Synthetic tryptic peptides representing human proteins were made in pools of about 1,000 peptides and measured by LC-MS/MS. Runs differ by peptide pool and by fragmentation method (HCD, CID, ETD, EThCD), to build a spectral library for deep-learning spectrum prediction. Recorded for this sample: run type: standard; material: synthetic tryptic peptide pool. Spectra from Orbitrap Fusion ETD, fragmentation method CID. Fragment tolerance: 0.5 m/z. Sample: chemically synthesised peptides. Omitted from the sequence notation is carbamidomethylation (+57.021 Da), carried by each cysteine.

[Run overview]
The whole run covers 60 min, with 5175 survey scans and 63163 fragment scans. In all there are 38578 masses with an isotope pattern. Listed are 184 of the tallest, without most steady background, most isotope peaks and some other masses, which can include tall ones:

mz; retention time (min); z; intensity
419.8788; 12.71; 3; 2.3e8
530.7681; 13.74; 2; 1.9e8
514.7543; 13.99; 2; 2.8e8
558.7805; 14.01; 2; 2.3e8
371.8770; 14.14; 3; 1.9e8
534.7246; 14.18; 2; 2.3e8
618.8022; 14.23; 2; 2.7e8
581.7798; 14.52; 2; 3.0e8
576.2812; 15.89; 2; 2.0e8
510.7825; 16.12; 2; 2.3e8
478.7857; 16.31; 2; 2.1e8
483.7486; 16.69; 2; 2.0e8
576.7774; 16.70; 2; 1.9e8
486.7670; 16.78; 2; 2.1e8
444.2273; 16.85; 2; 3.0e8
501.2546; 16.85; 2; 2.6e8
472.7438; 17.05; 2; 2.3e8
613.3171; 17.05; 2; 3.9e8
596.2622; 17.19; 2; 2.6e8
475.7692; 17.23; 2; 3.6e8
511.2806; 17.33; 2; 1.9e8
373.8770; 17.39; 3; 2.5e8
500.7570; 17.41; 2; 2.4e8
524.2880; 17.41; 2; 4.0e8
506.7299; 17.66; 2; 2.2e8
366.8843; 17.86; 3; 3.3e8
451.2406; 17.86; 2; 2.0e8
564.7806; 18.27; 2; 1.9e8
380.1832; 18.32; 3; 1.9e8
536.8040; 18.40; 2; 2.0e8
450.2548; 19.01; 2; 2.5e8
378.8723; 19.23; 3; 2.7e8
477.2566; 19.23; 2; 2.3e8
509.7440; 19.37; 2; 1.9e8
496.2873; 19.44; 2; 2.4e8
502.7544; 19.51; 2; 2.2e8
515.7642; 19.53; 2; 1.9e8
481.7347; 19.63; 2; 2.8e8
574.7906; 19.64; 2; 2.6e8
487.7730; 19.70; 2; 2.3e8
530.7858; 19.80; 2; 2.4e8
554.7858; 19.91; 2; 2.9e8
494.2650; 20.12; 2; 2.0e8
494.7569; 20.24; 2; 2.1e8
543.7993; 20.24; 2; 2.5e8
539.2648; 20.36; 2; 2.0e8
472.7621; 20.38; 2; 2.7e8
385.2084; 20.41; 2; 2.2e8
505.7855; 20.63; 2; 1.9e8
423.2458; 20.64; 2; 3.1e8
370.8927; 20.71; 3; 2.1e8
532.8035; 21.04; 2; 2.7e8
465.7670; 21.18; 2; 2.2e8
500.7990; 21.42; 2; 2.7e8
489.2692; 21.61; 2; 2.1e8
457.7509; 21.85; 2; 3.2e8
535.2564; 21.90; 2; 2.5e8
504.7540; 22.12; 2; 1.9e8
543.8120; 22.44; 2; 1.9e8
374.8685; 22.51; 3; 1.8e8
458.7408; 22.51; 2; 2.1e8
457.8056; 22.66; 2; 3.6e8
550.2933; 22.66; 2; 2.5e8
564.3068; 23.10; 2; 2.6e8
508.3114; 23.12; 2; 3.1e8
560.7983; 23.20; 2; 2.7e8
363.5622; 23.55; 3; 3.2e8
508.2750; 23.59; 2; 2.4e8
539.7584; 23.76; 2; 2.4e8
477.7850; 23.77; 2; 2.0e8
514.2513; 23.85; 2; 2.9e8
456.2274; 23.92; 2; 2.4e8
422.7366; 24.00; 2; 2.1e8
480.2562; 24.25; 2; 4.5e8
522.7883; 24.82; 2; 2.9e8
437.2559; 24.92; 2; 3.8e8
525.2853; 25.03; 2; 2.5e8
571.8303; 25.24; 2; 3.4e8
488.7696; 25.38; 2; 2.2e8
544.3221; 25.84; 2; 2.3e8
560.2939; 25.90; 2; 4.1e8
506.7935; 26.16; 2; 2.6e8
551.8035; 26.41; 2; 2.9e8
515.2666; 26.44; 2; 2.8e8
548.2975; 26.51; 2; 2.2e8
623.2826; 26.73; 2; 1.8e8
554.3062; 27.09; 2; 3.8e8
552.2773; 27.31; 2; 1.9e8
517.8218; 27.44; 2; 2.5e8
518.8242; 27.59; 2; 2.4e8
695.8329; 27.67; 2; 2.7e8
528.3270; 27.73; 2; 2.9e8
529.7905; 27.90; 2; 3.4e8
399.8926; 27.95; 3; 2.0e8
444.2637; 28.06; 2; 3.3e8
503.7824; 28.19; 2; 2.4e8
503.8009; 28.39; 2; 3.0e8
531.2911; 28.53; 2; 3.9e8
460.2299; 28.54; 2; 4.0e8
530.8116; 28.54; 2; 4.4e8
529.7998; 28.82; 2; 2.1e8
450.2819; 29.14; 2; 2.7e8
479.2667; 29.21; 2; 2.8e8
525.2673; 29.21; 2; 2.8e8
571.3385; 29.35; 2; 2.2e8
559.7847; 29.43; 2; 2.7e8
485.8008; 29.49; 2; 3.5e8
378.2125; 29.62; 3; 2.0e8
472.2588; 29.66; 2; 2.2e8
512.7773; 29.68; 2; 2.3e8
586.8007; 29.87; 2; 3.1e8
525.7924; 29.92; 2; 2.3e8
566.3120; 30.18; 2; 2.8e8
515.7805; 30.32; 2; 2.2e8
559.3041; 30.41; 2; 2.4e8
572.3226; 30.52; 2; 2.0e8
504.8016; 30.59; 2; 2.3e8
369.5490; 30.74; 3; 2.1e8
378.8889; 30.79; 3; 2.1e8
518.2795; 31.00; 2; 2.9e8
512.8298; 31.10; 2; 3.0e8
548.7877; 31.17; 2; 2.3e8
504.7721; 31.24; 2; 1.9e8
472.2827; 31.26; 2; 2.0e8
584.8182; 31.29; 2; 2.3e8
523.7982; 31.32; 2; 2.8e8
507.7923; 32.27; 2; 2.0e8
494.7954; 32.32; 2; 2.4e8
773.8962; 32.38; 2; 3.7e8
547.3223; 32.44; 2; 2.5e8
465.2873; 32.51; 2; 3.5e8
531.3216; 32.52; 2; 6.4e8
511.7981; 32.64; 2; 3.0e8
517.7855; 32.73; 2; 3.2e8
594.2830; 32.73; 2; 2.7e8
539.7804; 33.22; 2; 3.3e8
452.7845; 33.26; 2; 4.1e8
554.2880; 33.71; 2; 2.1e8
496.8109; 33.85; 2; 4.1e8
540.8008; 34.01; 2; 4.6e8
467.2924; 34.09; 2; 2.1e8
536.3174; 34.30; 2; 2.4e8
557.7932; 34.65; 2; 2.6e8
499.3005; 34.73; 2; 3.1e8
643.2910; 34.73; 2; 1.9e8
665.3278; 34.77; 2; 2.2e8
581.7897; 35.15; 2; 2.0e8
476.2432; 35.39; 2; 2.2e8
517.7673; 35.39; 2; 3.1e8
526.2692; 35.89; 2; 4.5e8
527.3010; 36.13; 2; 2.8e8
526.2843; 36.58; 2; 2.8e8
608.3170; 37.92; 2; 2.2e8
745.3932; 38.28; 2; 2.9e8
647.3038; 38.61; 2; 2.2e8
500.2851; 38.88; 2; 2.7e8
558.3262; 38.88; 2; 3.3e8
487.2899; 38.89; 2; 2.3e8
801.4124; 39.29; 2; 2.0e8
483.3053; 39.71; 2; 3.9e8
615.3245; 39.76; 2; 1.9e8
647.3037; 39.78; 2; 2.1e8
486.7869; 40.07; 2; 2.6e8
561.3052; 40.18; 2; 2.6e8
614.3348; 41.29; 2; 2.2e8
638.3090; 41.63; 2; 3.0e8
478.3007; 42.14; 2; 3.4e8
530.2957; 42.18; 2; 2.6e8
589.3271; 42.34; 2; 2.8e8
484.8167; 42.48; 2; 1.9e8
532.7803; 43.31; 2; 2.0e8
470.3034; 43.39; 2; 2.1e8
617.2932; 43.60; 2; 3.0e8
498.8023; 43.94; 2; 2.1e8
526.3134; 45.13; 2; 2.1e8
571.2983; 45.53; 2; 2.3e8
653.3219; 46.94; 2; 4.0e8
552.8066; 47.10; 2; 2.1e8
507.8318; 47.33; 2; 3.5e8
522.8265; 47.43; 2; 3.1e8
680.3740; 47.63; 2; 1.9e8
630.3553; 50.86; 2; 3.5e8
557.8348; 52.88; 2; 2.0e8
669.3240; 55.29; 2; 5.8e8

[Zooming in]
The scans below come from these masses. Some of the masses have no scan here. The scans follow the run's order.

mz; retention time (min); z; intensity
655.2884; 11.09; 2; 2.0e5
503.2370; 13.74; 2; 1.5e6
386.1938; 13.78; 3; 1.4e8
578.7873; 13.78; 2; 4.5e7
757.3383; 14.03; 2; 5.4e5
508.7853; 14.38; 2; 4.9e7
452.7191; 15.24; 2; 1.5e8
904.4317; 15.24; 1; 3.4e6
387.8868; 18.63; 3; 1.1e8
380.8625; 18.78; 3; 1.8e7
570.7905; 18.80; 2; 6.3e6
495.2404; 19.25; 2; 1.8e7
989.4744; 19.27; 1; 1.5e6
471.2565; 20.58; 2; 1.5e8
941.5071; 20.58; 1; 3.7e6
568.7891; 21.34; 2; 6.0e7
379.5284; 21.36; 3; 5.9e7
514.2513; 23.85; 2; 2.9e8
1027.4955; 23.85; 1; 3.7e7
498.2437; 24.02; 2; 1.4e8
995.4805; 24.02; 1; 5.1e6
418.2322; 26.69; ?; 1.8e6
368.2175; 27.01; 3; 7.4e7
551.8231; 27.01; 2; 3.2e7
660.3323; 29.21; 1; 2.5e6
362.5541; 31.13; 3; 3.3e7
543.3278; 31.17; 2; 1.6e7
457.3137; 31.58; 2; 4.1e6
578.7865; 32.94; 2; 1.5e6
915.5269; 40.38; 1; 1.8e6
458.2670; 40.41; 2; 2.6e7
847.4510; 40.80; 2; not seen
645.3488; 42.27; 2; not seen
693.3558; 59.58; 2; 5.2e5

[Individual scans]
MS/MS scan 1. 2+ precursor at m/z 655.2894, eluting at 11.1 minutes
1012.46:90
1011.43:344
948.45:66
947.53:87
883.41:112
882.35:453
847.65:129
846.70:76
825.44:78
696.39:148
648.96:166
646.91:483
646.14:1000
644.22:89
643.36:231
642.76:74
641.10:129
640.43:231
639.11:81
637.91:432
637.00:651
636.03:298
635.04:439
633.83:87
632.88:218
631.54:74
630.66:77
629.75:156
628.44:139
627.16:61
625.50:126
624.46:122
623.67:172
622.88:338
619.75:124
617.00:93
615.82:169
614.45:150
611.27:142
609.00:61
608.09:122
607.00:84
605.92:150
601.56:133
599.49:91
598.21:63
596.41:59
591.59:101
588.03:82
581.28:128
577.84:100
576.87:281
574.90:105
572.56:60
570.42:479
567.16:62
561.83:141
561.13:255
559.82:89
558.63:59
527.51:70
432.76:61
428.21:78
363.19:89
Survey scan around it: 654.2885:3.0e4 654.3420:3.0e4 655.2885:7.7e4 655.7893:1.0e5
Top candidate: VAQEGEDM[+15.9949]ASTR (high)
Fragment annotation:
y3 +STR	363.19
y5 +M[+15.9949]A	581.28
y6 +D	696.39
y7 +E	825.44
y8 +G	882.35
y9 +E	1011.43
y10²⁺ +Q	570.42
y11²⁺ +A	605.92
b4	428.21
b6 +GE	614.45
b9 +DM[+15.9949]A	947.53
y8-H2O²⁺	432.76
b6-H2O	596.41
precursor-H2O²⁺	646.14
y8 13C	883.41
b9 13C	948.45
y9 13C	1012.46

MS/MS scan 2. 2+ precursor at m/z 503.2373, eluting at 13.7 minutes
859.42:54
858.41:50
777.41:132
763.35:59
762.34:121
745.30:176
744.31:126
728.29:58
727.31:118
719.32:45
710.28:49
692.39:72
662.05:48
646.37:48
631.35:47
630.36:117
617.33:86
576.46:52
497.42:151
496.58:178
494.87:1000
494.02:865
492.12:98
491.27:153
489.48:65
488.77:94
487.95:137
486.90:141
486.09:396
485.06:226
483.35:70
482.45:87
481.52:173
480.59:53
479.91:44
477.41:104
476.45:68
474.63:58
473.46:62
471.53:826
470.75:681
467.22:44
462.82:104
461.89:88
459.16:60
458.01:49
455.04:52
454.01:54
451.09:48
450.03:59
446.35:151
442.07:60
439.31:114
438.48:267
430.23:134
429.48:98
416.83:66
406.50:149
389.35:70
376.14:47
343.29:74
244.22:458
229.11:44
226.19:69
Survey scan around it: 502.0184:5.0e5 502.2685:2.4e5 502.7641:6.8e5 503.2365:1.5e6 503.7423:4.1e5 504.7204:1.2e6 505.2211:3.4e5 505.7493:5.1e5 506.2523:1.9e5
Top candidate: NNM[+15.9949]EASVPK (high)
Fragment annotation:
y2 +PK	244.22
y3 +V	343.29
y4 +S	430.23
y6 +EA	630.36
y7 +M[+15.9949]	777.41
y7²⁺	389.35
y8²⁺ +N	446.35
b2 +NN	229.11
b3 +M[+15.9949]	376.14
b7	762.34
b8 +P	859.42
y2-H2O	226.19
b7-H2O	744.31
b7-NH3	745.30
precursor-H2O²⁺	494.02
y6 13C	631.35
b7 13C	763.35

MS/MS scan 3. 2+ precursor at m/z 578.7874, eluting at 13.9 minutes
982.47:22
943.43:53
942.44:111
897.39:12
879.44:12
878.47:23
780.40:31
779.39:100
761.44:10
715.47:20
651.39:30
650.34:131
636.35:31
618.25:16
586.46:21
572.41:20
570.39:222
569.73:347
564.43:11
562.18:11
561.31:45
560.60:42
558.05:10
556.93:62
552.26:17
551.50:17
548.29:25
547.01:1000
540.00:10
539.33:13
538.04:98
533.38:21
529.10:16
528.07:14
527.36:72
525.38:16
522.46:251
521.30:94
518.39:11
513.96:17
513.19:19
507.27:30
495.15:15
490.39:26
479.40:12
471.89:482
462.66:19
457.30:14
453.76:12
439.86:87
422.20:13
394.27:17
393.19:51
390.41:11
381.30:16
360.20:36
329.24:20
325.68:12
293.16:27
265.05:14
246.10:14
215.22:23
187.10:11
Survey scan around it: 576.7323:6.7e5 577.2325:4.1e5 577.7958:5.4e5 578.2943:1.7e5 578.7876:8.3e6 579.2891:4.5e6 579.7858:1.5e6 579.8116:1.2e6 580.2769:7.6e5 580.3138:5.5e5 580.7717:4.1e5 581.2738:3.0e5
Top candidate: LTYEEKM[+15.9949]AR (high)
Fragment annotation:
y3 +M[+15.9949]AR	393.19
y4 +K	521.30
y5 +E	650.34
y6 +E	779.39
y7 +Y	942.44
y7²⁺	471.89
y8²⁺ +T	522.46
b2 +LT	215.22
b4 +YE	507.27
b5 +E	636.35
b8 +KM[+15.9949]A	982.47
b3-H2O	360.20
precursor-H2O²⁺	569.73
y3 13C	394.27
y5 13C	651.39
y6 13C	780.40
y7 13C	943.43

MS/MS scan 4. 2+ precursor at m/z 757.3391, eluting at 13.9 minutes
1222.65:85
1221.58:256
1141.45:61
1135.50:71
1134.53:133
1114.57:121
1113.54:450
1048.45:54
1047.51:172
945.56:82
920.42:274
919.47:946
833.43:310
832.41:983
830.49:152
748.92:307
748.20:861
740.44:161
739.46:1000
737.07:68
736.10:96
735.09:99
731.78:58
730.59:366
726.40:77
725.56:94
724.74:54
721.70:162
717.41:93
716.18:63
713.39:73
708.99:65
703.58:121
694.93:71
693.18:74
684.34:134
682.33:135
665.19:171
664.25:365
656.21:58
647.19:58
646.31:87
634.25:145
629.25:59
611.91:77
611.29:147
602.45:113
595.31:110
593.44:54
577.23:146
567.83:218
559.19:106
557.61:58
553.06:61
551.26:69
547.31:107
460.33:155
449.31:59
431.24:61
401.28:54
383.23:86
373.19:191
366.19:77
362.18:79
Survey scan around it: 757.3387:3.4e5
Top candidate: EYSSQSPTSSSPEK (high)
Fragment annotation:
y3 +PEK	373.19
y4 +S	460.33
y5 +S	547.31
y6 +S	634.25
y8 +PT	832.41
y9 +S	919.47
y10 +Q	1047.51
y11 +S	1134.53
y11²⁺	567.83
y12 +S	1221.58
y12²⁺	611.29
b5	595.31
b6 +S	682.33
b11	1141.45
y7-H2O	717.41
y12-H2O²⁺	602.45
b3-H2O	362.18
b4-H2O	449.31
b5-H2O	577.23
b6-H2O	664.25
precursor-H2O²⁺	748.20
y8 13C	833.43
y9 13C	920.42
y10 13C	1048.45
y11 13C	1135.50
y12 13C	1222.65

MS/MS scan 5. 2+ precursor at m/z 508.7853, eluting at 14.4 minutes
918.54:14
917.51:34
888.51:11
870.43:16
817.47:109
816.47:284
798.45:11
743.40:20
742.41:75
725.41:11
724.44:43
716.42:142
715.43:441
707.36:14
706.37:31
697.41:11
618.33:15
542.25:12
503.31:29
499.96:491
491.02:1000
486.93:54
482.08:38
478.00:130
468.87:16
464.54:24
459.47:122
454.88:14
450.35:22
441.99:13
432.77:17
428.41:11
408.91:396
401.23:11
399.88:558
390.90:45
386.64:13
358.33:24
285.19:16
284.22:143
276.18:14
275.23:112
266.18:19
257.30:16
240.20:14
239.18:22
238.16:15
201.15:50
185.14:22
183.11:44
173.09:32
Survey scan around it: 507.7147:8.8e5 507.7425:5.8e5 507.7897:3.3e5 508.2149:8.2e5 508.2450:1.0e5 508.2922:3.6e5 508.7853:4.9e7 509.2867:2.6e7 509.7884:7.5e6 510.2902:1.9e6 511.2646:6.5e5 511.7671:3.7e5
Top candidate: VTTPDVEKK (high)
Fragment annotation:
y2 +KK	275.23
y4 +VE	503.31
y6 +PD	715.43
y6²⁺	358.33
y7 +T	816.47
y7²⁺	408.91
y8 +T	917.51
y8²⁺	459.47
b2 +VT	201.15
b7	742.41
y7-H2O²⁺	399.88
y8-H2O²⁺	450.35
b2-H2O	183.11
b3-H2O	284.22
b7-H2O	724.44
a2	173.09
precursor-H2O²⁺	499.96
y6 13C	716.42
b7-H2O 13C	725.41
b7 13C	743.40
y7 13C	817.47
y8 13C	918.54

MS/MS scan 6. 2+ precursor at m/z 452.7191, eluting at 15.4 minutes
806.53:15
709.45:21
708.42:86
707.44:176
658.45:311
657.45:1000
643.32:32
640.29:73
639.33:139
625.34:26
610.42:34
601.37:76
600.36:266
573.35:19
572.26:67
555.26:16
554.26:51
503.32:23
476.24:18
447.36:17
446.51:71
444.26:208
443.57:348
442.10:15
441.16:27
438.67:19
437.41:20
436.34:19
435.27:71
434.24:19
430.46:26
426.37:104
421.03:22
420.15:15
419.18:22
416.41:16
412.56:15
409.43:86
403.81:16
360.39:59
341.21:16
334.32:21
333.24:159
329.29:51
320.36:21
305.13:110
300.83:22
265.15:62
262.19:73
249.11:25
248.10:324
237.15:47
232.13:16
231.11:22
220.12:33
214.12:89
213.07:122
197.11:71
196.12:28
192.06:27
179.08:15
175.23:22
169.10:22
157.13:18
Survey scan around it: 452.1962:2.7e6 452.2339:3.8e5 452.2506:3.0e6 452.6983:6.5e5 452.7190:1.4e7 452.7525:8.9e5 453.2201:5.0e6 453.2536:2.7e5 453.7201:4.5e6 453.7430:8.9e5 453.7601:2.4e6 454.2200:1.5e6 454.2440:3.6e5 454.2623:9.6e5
Top candidate: SCGPGLASR (high)
Fragment annotation:
y1 +R	175.23
y2 +S	262.19
y3 +A	333.24
y5 +GL	503.32
y6 +P	600.36
y6²⁺	300.83
y7 +G	657.45
y7²⁺	329.29
y8²⁺ +C	409.43
b2 +SC	248.10
b3 +G	305.13
b6 +PGL	572.26
b7 +A	643.32
y7-H2O	639.33
b5-H2O	441.16
b6-H2O	554.26
b7-H2O	625.34
a2	220.12
precursor-H2O²⁺	443.57
b6-H2O 13C	555.26
b6 13C	573.35
y6 13C	601.37
y7 13C	658.45

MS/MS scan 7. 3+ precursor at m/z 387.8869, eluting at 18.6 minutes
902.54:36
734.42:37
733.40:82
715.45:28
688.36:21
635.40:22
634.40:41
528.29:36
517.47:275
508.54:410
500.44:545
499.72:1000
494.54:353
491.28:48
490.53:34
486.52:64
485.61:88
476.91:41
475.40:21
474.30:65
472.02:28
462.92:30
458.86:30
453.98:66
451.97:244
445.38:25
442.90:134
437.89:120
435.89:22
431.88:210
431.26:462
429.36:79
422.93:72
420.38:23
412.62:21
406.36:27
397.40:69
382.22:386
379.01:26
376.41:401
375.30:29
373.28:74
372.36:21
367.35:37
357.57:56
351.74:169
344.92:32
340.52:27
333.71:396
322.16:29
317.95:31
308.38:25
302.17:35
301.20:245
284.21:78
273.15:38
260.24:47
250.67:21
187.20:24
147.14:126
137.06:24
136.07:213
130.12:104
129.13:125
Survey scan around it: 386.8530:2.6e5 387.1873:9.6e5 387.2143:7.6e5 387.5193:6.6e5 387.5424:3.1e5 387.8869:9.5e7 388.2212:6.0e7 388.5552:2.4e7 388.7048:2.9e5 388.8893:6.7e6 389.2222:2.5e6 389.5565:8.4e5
Top candidate: none found

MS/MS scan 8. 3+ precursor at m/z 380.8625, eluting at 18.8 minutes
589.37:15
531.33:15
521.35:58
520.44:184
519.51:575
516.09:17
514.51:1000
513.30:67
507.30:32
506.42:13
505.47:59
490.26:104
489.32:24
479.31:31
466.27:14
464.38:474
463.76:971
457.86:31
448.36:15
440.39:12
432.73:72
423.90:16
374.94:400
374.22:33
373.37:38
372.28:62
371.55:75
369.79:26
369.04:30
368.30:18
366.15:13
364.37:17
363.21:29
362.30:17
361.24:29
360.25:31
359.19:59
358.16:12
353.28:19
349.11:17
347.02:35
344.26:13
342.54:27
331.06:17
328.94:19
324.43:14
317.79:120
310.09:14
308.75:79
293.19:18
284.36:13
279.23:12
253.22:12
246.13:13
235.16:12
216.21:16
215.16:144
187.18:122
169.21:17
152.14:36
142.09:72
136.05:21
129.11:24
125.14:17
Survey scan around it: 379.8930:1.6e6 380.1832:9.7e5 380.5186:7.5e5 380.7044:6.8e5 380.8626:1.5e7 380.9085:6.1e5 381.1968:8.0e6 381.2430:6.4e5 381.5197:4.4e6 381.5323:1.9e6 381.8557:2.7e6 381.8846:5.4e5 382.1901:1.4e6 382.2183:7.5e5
Relative to scan 3, the neutral mass is about 15.99 Da lighter. Recurring here: scan 3's b2 and b4. Moved by the same mass, divided by the ion's charge: scan 3's y7²⁺ to 463.76, y8²⁺ to 514.51.
Top candidate: LTYEEKMAR (fairly high)
Fragment annotation:
y5²⁺	317.79
y7²⁺ +YE	463.76
y8²⁺ +T	514.51
b2 +LT	215.16
b4 +YE	507.30
y3-H2O	359.19
a2	187.18
precursor-H2O³⁺	374.94
imm. Y	136.05

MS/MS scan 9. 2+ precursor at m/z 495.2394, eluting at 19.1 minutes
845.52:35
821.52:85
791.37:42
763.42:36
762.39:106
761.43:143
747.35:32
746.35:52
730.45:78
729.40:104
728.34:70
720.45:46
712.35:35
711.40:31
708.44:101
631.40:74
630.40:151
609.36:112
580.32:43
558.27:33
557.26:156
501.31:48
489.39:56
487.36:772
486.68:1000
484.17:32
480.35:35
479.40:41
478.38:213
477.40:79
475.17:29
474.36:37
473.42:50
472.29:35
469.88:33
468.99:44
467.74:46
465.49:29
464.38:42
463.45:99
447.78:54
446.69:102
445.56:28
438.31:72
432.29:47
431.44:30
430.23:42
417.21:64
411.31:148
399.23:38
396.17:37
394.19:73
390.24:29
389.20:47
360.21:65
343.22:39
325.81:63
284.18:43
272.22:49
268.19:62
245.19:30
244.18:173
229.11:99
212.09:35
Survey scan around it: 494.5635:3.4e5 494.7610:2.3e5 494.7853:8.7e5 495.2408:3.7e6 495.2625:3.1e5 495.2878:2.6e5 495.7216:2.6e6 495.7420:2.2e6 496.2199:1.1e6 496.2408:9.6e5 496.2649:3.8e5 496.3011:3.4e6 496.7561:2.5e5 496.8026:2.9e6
Compared with scan 2, this peptide measures about 16.00 Da lighter. Recurring here: that scan's b2, y2, y4 and y6. Moved by the same mass: that scan's b3 to 360.21, b7 to 746.35, y7 to 761.43.
Top candidate: NNMEASVPK (high)
Fragment annotation:
y2 +PK	244.18
y4 +SV	430.23
y5 +A	501.31
y6 +E	630.40
y7 +M	761.43
b2 +NN	229.11
b3 +M	360.21
b7	746.35
b2-NH3	212.09
b7-H2O	728.34
b7-NH3	729.40
precursor-H2O²⁺	486.68
y6 13C	631.40
b7 13C	747.35

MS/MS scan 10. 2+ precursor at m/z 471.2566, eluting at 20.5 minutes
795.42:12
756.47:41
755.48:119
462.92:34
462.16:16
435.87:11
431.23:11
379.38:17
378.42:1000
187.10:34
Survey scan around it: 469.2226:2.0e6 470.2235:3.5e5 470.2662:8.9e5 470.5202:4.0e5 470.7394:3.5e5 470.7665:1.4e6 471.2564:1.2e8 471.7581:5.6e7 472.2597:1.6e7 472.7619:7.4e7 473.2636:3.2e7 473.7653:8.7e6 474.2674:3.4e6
Top candidate: ADPNLNAVK (high)
Fragment annotation:
y7	755.48
y7²⁺	378.42
b2 +AD	187.10
b8	795.42
y7 13C	756.47

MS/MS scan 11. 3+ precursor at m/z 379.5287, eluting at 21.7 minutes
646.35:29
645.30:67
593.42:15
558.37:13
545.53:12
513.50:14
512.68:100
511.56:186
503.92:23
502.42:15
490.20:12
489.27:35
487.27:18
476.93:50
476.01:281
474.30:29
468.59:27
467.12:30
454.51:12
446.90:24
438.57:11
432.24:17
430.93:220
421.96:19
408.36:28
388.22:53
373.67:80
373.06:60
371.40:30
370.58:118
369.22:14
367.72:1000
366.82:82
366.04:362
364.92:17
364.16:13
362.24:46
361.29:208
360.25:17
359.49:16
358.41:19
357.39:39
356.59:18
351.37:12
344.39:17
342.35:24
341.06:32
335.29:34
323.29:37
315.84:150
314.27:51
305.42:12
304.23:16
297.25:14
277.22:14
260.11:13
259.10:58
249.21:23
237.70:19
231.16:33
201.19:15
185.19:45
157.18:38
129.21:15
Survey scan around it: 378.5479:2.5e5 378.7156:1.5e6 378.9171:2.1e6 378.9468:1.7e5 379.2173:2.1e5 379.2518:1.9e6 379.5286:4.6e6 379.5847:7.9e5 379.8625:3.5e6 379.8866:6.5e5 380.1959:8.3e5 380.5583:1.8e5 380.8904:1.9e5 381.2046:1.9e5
Top candidate: EFETRIGER (high)
Fragment annotation:
y3 +GER	361.29
y4 +I	474.30
y5²⁺ +R	315.84
y6²⁺ +T	366.04
y7²⁺ +E	430.93
b2-H2O	259.10
b3-H2O	388.22
b5-H2O	645.30
a2	249.21
precursor-H2O³⁺	373.67
y3 13C	362.24
b5-H2O 13C	646.35

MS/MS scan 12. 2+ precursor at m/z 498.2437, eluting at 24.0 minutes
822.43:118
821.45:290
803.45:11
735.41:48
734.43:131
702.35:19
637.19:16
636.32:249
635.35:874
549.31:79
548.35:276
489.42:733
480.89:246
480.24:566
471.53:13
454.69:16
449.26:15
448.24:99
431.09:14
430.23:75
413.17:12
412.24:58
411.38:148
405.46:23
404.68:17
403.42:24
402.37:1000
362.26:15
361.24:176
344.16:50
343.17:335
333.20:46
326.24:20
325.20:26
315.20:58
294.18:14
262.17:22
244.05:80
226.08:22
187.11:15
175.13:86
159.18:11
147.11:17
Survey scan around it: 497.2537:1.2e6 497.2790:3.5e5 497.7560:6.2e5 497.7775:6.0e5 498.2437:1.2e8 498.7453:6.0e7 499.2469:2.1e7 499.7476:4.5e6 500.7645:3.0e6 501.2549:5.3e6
Top candidate: SSSVSPFER (high)
Fragment annotation:
y4	548.35
y5 +S	635.35
y6 +V	734.43
y7²⁺ +S	411.38
b3 +SSS	262.17
b4 +V	361.24
b5 +S	448.24
y7-H2O²⁺	402.37
b3-H2O	244.05
b4-H2O	343.17
b5-H2O	430.23
a4	333.20
b2 or y1	175.13
y7 or b8	821.45
precursor-H2O²⁺	489.42
b4 13C	362.26
b5-H2O 13C	431.09
b5 13C	449.26
y4 13C	549.31
y5 13C	636.32
y6 13C	735.41

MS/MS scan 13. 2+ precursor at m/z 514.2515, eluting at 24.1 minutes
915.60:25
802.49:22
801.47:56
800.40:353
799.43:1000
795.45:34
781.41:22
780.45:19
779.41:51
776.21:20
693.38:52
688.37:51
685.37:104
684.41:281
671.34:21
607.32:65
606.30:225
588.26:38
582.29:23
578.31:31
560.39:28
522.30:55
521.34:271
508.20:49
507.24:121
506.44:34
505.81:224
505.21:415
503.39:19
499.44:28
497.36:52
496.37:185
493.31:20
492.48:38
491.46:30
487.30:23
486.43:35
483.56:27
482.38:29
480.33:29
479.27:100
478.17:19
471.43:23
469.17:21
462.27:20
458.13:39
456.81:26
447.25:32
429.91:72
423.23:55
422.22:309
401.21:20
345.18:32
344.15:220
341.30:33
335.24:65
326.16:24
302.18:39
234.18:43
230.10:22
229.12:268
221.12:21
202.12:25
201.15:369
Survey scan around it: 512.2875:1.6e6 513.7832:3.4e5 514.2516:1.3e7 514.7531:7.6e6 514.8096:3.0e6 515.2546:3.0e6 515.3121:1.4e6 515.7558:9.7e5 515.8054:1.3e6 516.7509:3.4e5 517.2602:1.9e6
Top candidate: DLDYVSTSK (high)
Fragment annotation:
y2 +SK	234.18
y3 +T	335.24
y4 +S	422.22
y5 +V	521.34
y6 +Y	684.41
y7 +D	799.43
y8²⁺ +L	456.81
b2 +DL	229.12
b3 +D	344.15
b4 +Y	507.24
b5 +V	606.30
b6 +S	693.38
y5-H2O	503.39
y7-H2O	781.41
b3-H2O	326.16
b5-H2O	588.26
a2	201.15
a4	479.27
a5	578.31
precursor-H2O²⁺	505.21
y4 13C	423.23
b4 13C	508.20
y5 13C	522.30
b5 13C	607.32
y6 13C	685.37
y7 13C	800.40

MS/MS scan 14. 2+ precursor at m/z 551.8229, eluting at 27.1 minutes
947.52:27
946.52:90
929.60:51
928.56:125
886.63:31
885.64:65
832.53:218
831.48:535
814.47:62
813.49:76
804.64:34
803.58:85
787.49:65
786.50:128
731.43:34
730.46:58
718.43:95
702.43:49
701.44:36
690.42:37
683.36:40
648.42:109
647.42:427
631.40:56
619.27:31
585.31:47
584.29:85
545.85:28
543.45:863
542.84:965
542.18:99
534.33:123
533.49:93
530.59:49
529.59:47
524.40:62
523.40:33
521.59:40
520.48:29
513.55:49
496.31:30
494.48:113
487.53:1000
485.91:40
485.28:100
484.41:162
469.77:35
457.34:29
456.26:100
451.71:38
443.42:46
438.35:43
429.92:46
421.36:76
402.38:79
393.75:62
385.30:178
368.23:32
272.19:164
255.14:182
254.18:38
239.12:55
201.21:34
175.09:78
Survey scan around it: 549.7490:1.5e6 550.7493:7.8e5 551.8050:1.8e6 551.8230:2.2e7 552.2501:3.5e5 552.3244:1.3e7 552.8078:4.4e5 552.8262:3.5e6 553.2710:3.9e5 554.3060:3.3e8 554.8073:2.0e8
Top candidate: EAVRYVLPR (high)
Fragment annotation:
y1 +R	175.09
y3 +LP	385.30
y4 +V	484.41
y5 +Y	647.42
y6 +R	803.58
y8²⁺ +AV	487.53
b2 +EA	201.21
b4 +VR	456.26
b5 +Y	619.27
b6 +V	718.43
b7 +L	831.48
b8 +P	928.56
y2-H2O	254.18
y2-NH3	255.14
y3-NH3	368.23
y6-NH3	786.50
y7-NH3	885.64
b4-H2O	438.35
b6-NH3	701.44
b7-H2O	813.49
a6	690.42
y2 or a3	272.19
precursor-H2O²⁺	542.84
b4 13C	457.34
y5 13C	648.42
y6-NH3 13C	787.49
y6 13C	804.64
b7 13C	832.53
y7-NH3 13C	886.63
b8 13C	929.60

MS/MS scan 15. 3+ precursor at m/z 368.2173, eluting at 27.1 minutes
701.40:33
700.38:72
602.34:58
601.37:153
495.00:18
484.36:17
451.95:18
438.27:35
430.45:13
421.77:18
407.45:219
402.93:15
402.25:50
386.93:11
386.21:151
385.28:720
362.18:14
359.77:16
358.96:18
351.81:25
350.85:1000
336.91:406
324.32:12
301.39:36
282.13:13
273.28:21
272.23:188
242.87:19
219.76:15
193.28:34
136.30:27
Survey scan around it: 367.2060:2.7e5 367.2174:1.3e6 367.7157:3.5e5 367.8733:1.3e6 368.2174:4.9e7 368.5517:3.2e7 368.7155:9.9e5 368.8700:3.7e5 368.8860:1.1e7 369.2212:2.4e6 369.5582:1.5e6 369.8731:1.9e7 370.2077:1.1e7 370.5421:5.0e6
Top candidate: EAVRYVLPR (high)
Fragment annotation:
y2 +PR	272.23
y3 +L	385.28
y3²⁺	193.28
y4 +V	484.36
y6²⁺ +RY	402.25
b4-H2O	438.27
b5-H2O	601.37
b5-H2O²⁺	301.39
b6-H2O	700.38
b6-H2O²⁺	350.85
b7-H2O²⁺	407.45
imm. Y	136.30
y3 13C	386.21

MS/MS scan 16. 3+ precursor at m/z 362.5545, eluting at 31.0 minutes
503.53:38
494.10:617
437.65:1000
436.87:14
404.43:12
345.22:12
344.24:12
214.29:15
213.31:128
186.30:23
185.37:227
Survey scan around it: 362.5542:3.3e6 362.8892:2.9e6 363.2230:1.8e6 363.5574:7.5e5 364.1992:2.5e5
Top candidate: VLARLEWAK (fairly high)
Fragment annotation:
y7²⁺	437.65
y8²⁺ +L	494.10
b2 +VL	213.31
a2 or b5³⁺	185.37

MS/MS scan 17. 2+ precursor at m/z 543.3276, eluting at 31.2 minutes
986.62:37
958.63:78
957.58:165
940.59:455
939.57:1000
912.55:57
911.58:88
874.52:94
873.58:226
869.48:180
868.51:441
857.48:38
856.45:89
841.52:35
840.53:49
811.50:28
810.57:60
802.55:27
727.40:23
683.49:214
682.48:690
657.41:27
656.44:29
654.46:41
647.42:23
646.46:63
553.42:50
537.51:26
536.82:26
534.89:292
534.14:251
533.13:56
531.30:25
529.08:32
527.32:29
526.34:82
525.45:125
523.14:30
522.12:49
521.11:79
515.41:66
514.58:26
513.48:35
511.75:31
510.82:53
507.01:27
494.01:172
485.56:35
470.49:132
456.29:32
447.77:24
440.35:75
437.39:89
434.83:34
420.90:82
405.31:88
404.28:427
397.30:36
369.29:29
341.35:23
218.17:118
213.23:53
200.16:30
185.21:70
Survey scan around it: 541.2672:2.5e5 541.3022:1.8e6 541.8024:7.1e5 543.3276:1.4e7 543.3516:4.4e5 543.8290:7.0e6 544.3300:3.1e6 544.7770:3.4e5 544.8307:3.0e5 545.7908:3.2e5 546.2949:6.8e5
The same neutral mass as scan 16, at another charge and at about the same time. Shared peaks include scan 16's b2, y7²⁺ and y8²⁺.
Top candidate: VLARLEWAK (high)
Fragment annotation:
y2 +AK	218.17
y3 +W	404.28
y5 +LE	646.46
y6 +R	802.55
y7 +A	873.58
y7²⁺	437.39
y8 +L	986.62
y8²⁺	494.01
b2 +VL	213.23
b4 +AR	440.35
b5 +L	553.42
b6 +E	682.48
b7 +W	868.51
b8 +A	939.57
b8²⁺	470.49
y2-H2O	200.16
y7-NH3	856.45
a2	185.21
a5	525.45
a6	654.46
a7	840.53
a8	911.58
precursor-H2O²⁺	534.14
y3 13C	405.31
y5 13C	647.42
b6 13C	683.49
y7-NH3 13C	857.48
b7 13C	869.48
y7 13C	874.52
b8 13C	940.59

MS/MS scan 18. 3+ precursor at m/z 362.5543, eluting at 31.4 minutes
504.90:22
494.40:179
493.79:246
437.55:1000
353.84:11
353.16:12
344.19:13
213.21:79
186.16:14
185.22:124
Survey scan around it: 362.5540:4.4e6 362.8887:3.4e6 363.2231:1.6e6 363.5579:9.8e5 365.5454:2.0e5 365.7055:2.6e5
Same neutral mass as scan 17, at another charge and at about the same time. Recurring here: scan 17's b2, y7²⁺ and y8²⁺.
Top candidate: VLARLEWAK (fairly high)
Fragment annotation:
y7²⁺	437.55
y8²⁺ +L	493.79
b2 +VL	213.21
a2	185.22

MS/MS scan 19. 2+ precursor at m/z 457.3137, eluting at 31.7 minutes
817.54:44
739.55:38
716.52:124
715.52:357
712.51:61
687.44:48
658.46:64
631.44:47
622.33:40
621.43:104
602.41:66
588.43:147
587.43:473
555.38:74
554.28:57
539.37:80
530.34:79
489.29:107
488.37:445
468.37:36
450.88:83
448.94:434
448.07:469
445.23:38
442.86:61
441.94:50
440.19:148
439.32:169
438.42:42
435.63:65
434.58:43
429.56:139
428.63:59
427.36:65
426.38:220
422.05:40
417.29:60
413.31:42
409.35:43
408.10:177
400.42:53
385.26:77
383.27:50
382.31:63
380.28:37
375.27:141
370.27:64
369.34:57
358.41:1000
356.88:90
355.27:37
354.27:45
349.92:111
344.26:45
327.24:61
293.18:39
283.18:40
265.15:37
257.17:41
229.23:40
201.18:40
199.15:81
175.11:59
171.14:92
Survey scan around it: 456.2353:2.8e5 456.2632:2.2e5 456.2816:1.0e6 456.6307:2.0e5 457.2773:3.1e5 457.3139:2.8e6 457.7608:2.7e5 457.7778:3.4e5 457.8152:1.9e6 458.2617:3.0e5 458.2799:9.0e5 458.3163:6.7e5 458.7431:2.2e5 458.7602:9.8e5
Top candidate: VVKVLSLR (high)
Fragment annotation:
y1 +R	175.11
y3 +SL	375.27
y4 +L	488.37
y5 +V	587.43
y6 +K	715.52
y6²⁺	358.41
y7²⁺ +V	408.10
b2 +VV	199.15
b3 +K	327.24
b4 +V	426.38
b5 +L	539.37
b7 +SL	739.55
a2	171.14
precursor-H2O²⁺	448.07
b4 13C	427.36
y4 13C	489.29
y5 13C	588.43
y6 13C	716.52

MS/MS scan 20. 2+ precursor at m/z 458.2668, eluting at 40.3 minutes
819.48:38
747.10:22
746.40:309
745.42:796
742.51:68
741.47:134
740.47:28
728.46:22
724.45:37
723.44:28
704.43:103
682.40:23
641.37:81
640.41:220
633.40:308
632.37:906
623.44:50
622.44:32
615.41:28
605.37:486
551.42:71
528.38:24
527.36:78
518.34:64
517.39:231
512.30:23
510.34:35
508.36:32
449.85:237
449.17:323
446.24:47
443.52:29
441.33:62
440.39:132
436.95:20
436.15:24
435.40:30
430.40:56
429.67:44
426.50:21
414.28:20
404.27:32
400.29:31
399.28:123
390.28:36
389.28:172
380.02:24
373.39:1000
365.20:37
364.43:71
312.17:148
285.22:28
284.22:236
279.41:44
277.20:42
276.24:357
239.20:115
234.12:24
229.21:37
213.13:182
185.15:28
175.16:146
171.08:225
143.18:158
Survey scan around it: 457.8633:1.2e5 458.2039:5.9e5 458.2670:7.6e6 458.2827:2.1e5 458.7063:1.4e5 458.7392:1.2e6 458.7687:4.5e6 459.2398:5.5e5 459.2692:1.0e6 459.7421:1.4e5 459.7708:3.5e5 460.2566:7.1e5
Top candidate: GLLDQLTR (high)
Fragment annotation:
y1 +R	175.16
y2 +T	276.24
y3 +L	389.28
y4 +Q	517.39
y5 +D	632.37
y6 +L	745.42
y6²⁺	373.39
b2 +GL	171.08
b3 +L	284.22
b4 +D	399.28
b5 +Q	527.36
b6 +L	640.41
b7 +T	741.47
y5-NH3	615.41
y6-NH3	728.46
b5-NH3	510.34
b6-H2O	622.44
b6-NH3	623.44
b7-H2O	723.44
b7-NH3	724.45
a2	143.18
precursor-H2O²⁺	449.17
y3 13C	390.28
b4 13C	400.29
y4 13C	518.34
b5 13C	528.38
y5 13C	633.40
b6 13C	641.37
b7 13C	742.51
y6 13C	746.40

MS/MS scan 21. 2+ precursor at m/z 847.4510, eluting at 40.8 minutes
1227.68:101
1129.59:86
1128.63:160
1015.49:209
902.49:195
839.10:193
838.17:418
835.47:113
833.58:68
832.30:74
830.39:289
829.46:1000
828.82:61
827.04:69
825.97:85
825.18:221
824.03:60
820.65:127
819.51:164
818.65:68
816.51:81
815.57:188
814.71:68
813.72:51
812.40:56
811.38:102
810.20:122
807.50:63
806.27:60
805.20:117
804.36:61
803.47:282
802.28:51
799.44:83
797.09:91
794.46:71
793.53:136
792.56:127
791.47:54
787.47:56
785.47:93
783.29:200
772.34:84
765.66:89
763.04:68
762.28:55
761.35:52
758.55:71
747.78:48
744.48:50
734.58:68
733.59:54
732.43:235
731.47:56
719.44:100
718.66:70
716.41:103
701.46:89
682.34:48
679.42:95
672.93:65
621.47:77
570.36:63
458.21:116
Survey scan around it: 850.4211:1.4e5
Top candidate: [-17.0265]-QKQVVILSQDSFYR (fairly high)
Fragment annotation:
y6	815.57
y7 +S	902.49
y8 +L	1015.49
y9 +I	1128.63
y10 +V	1227.68
b6	679.42
b7 +L	792.56
precursor-H2O²⁺	838.17
y6 13C	816.51
y9 13C	1129.59

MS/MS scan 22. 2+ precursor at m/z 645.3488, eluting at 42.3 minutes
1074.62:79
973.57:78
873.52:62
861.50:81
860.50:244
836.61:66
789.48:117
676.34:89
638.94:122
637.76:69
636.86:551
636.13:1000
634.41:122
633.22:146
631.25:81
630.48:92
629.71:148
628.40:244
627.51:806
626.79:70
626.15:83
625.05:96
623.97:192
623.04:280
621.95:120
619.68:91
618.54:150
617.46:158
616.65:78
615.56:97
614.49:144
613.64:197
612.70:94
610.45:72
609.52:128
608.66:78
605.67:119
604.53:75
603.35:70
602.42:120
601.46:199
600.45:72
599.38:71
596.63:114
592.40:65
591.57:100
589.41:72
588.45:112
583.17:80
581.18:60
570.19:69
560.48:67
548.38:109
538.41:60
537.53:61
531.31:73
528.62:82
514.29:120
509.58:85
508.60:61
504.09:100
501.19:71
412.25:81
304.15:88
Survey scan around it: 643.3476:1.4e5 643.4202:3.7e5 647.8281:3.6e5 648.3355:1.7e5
Top candidate: NTTIALQMLER (high)
Fragment annotation:
y2 +ER	304.15
y4 +ML	548.38
y5 +Q	676.34
y6 +L	789.48
y7 +A	860.50
y8 +I	973.57
y9 +T	1074.62
y10²⁺ +T	588.45
b5	501.19
b8 +LQM	873.52
y4-NH3	531.31
b4-H2O	412.25
precursor-H2O²⁺	636.13
y7 13C	861.50

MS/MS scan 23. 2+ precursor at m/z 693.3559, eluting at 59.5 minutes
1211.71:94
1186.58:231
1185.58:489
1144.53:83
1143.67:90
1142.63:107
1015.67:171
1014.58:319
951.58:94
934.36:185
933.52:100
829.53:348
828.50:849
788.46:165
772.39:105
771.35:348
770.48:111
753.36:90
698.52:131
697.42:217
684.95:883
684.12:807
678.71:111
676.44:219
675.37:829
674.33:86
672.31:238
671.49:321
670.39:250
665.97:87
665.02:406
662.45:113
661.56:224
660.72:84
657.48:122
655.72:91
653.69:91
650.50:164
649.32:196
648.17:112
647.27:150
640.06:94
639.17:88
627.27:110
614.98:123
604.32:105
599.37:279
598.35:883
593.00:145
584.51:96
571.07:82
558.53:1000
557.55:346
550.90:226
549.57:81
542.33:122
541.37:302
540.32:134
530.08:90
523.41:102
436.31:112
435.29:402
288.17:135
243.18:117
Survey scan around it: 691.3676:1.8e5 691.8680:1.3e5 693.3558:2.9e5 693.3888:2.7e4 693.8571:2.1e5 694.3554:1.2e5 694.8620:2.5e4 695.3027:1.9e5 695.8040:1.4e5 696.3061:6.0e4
Top candidate: SLGNWMVYFLR (high)
Fragment annotation:
y2 +LR	288.17
y3 +F	435.29
y4 +Y	598.35
y5 +V	697.42
y6 +M	828.50
y7 +W	1014.58
y9 +GN	1185.58
b7	788.46
b8 +Y	951.58
b10 +FL	1211.71
b5-H2O	540.32
b7-H2O	770.48
b7-NH3	771.35
b8-H2O	933.52
b8-NH3	934.36
precursor-H2O²⁺	684.12
y3 13C	436.31
y4 13C	599.37
b7-NH3 13C	772.39
y6 13C	829.53
y7 13C	1015.67
y9 13C	1186.58

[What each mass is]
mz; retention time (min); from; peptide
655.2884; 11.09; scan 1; VAQEGEDM[+15.9949]ASTR
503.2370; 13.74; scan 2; NNM[+15.9949]EASVPK
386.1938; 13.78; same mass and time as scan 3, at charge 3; LTYEEKM[+15.9949]AR
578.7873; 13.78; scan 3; LTYEEKM[+15.9949]AR
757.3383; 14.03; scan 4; EYSSQSPTSSSPEK
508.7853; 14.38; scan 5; VTTPDVEKK
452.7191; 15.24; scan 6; SCGPGLASR
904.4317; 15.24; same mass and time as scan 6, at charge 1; SCGPGLASR
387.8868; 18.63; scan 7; no label
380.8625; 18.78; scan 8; LTYEEKMAR
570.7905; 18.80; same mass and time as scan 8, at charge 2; LTYEEKMAR
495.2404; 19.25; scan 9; NNMEASVPK
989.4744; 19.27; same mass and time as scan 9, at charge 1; NNMEASVPK
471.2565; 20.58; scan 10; ADPNLNAVK
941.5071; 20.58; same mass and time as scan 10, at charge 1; ADPNLNAVK
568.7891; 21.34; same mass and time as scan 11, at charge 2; EFETRIGER
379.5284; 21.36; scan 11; EFETRIGER
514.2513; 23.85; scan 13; DLDYVSTSK
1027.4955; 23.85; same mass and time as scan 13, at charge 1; DLDYVSTSK
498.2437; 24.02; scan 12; SSSVSPFER
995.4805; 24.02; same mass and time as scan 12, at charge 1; SSSVSPFER
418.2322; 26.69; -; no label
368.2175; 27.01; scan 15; EAVRYVLPR
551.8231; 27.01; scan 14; EAVRYVLPR
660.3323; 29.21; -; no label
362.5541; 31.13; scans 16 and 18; VLARLEWAK
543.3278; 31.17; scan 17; VLARLEWAK
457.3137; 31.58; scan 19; VVKVLSLR
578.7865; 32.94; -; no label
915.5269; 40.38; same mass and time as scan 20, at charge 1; GLLDQLTR
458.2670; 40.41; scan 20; GLLDQLTR
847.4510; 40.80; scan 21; [-17.0265]-QKQVVILSQDSFYR
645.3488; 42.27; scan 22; NTTIALQMLER
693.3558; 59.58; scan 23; SLGNWMVYFLR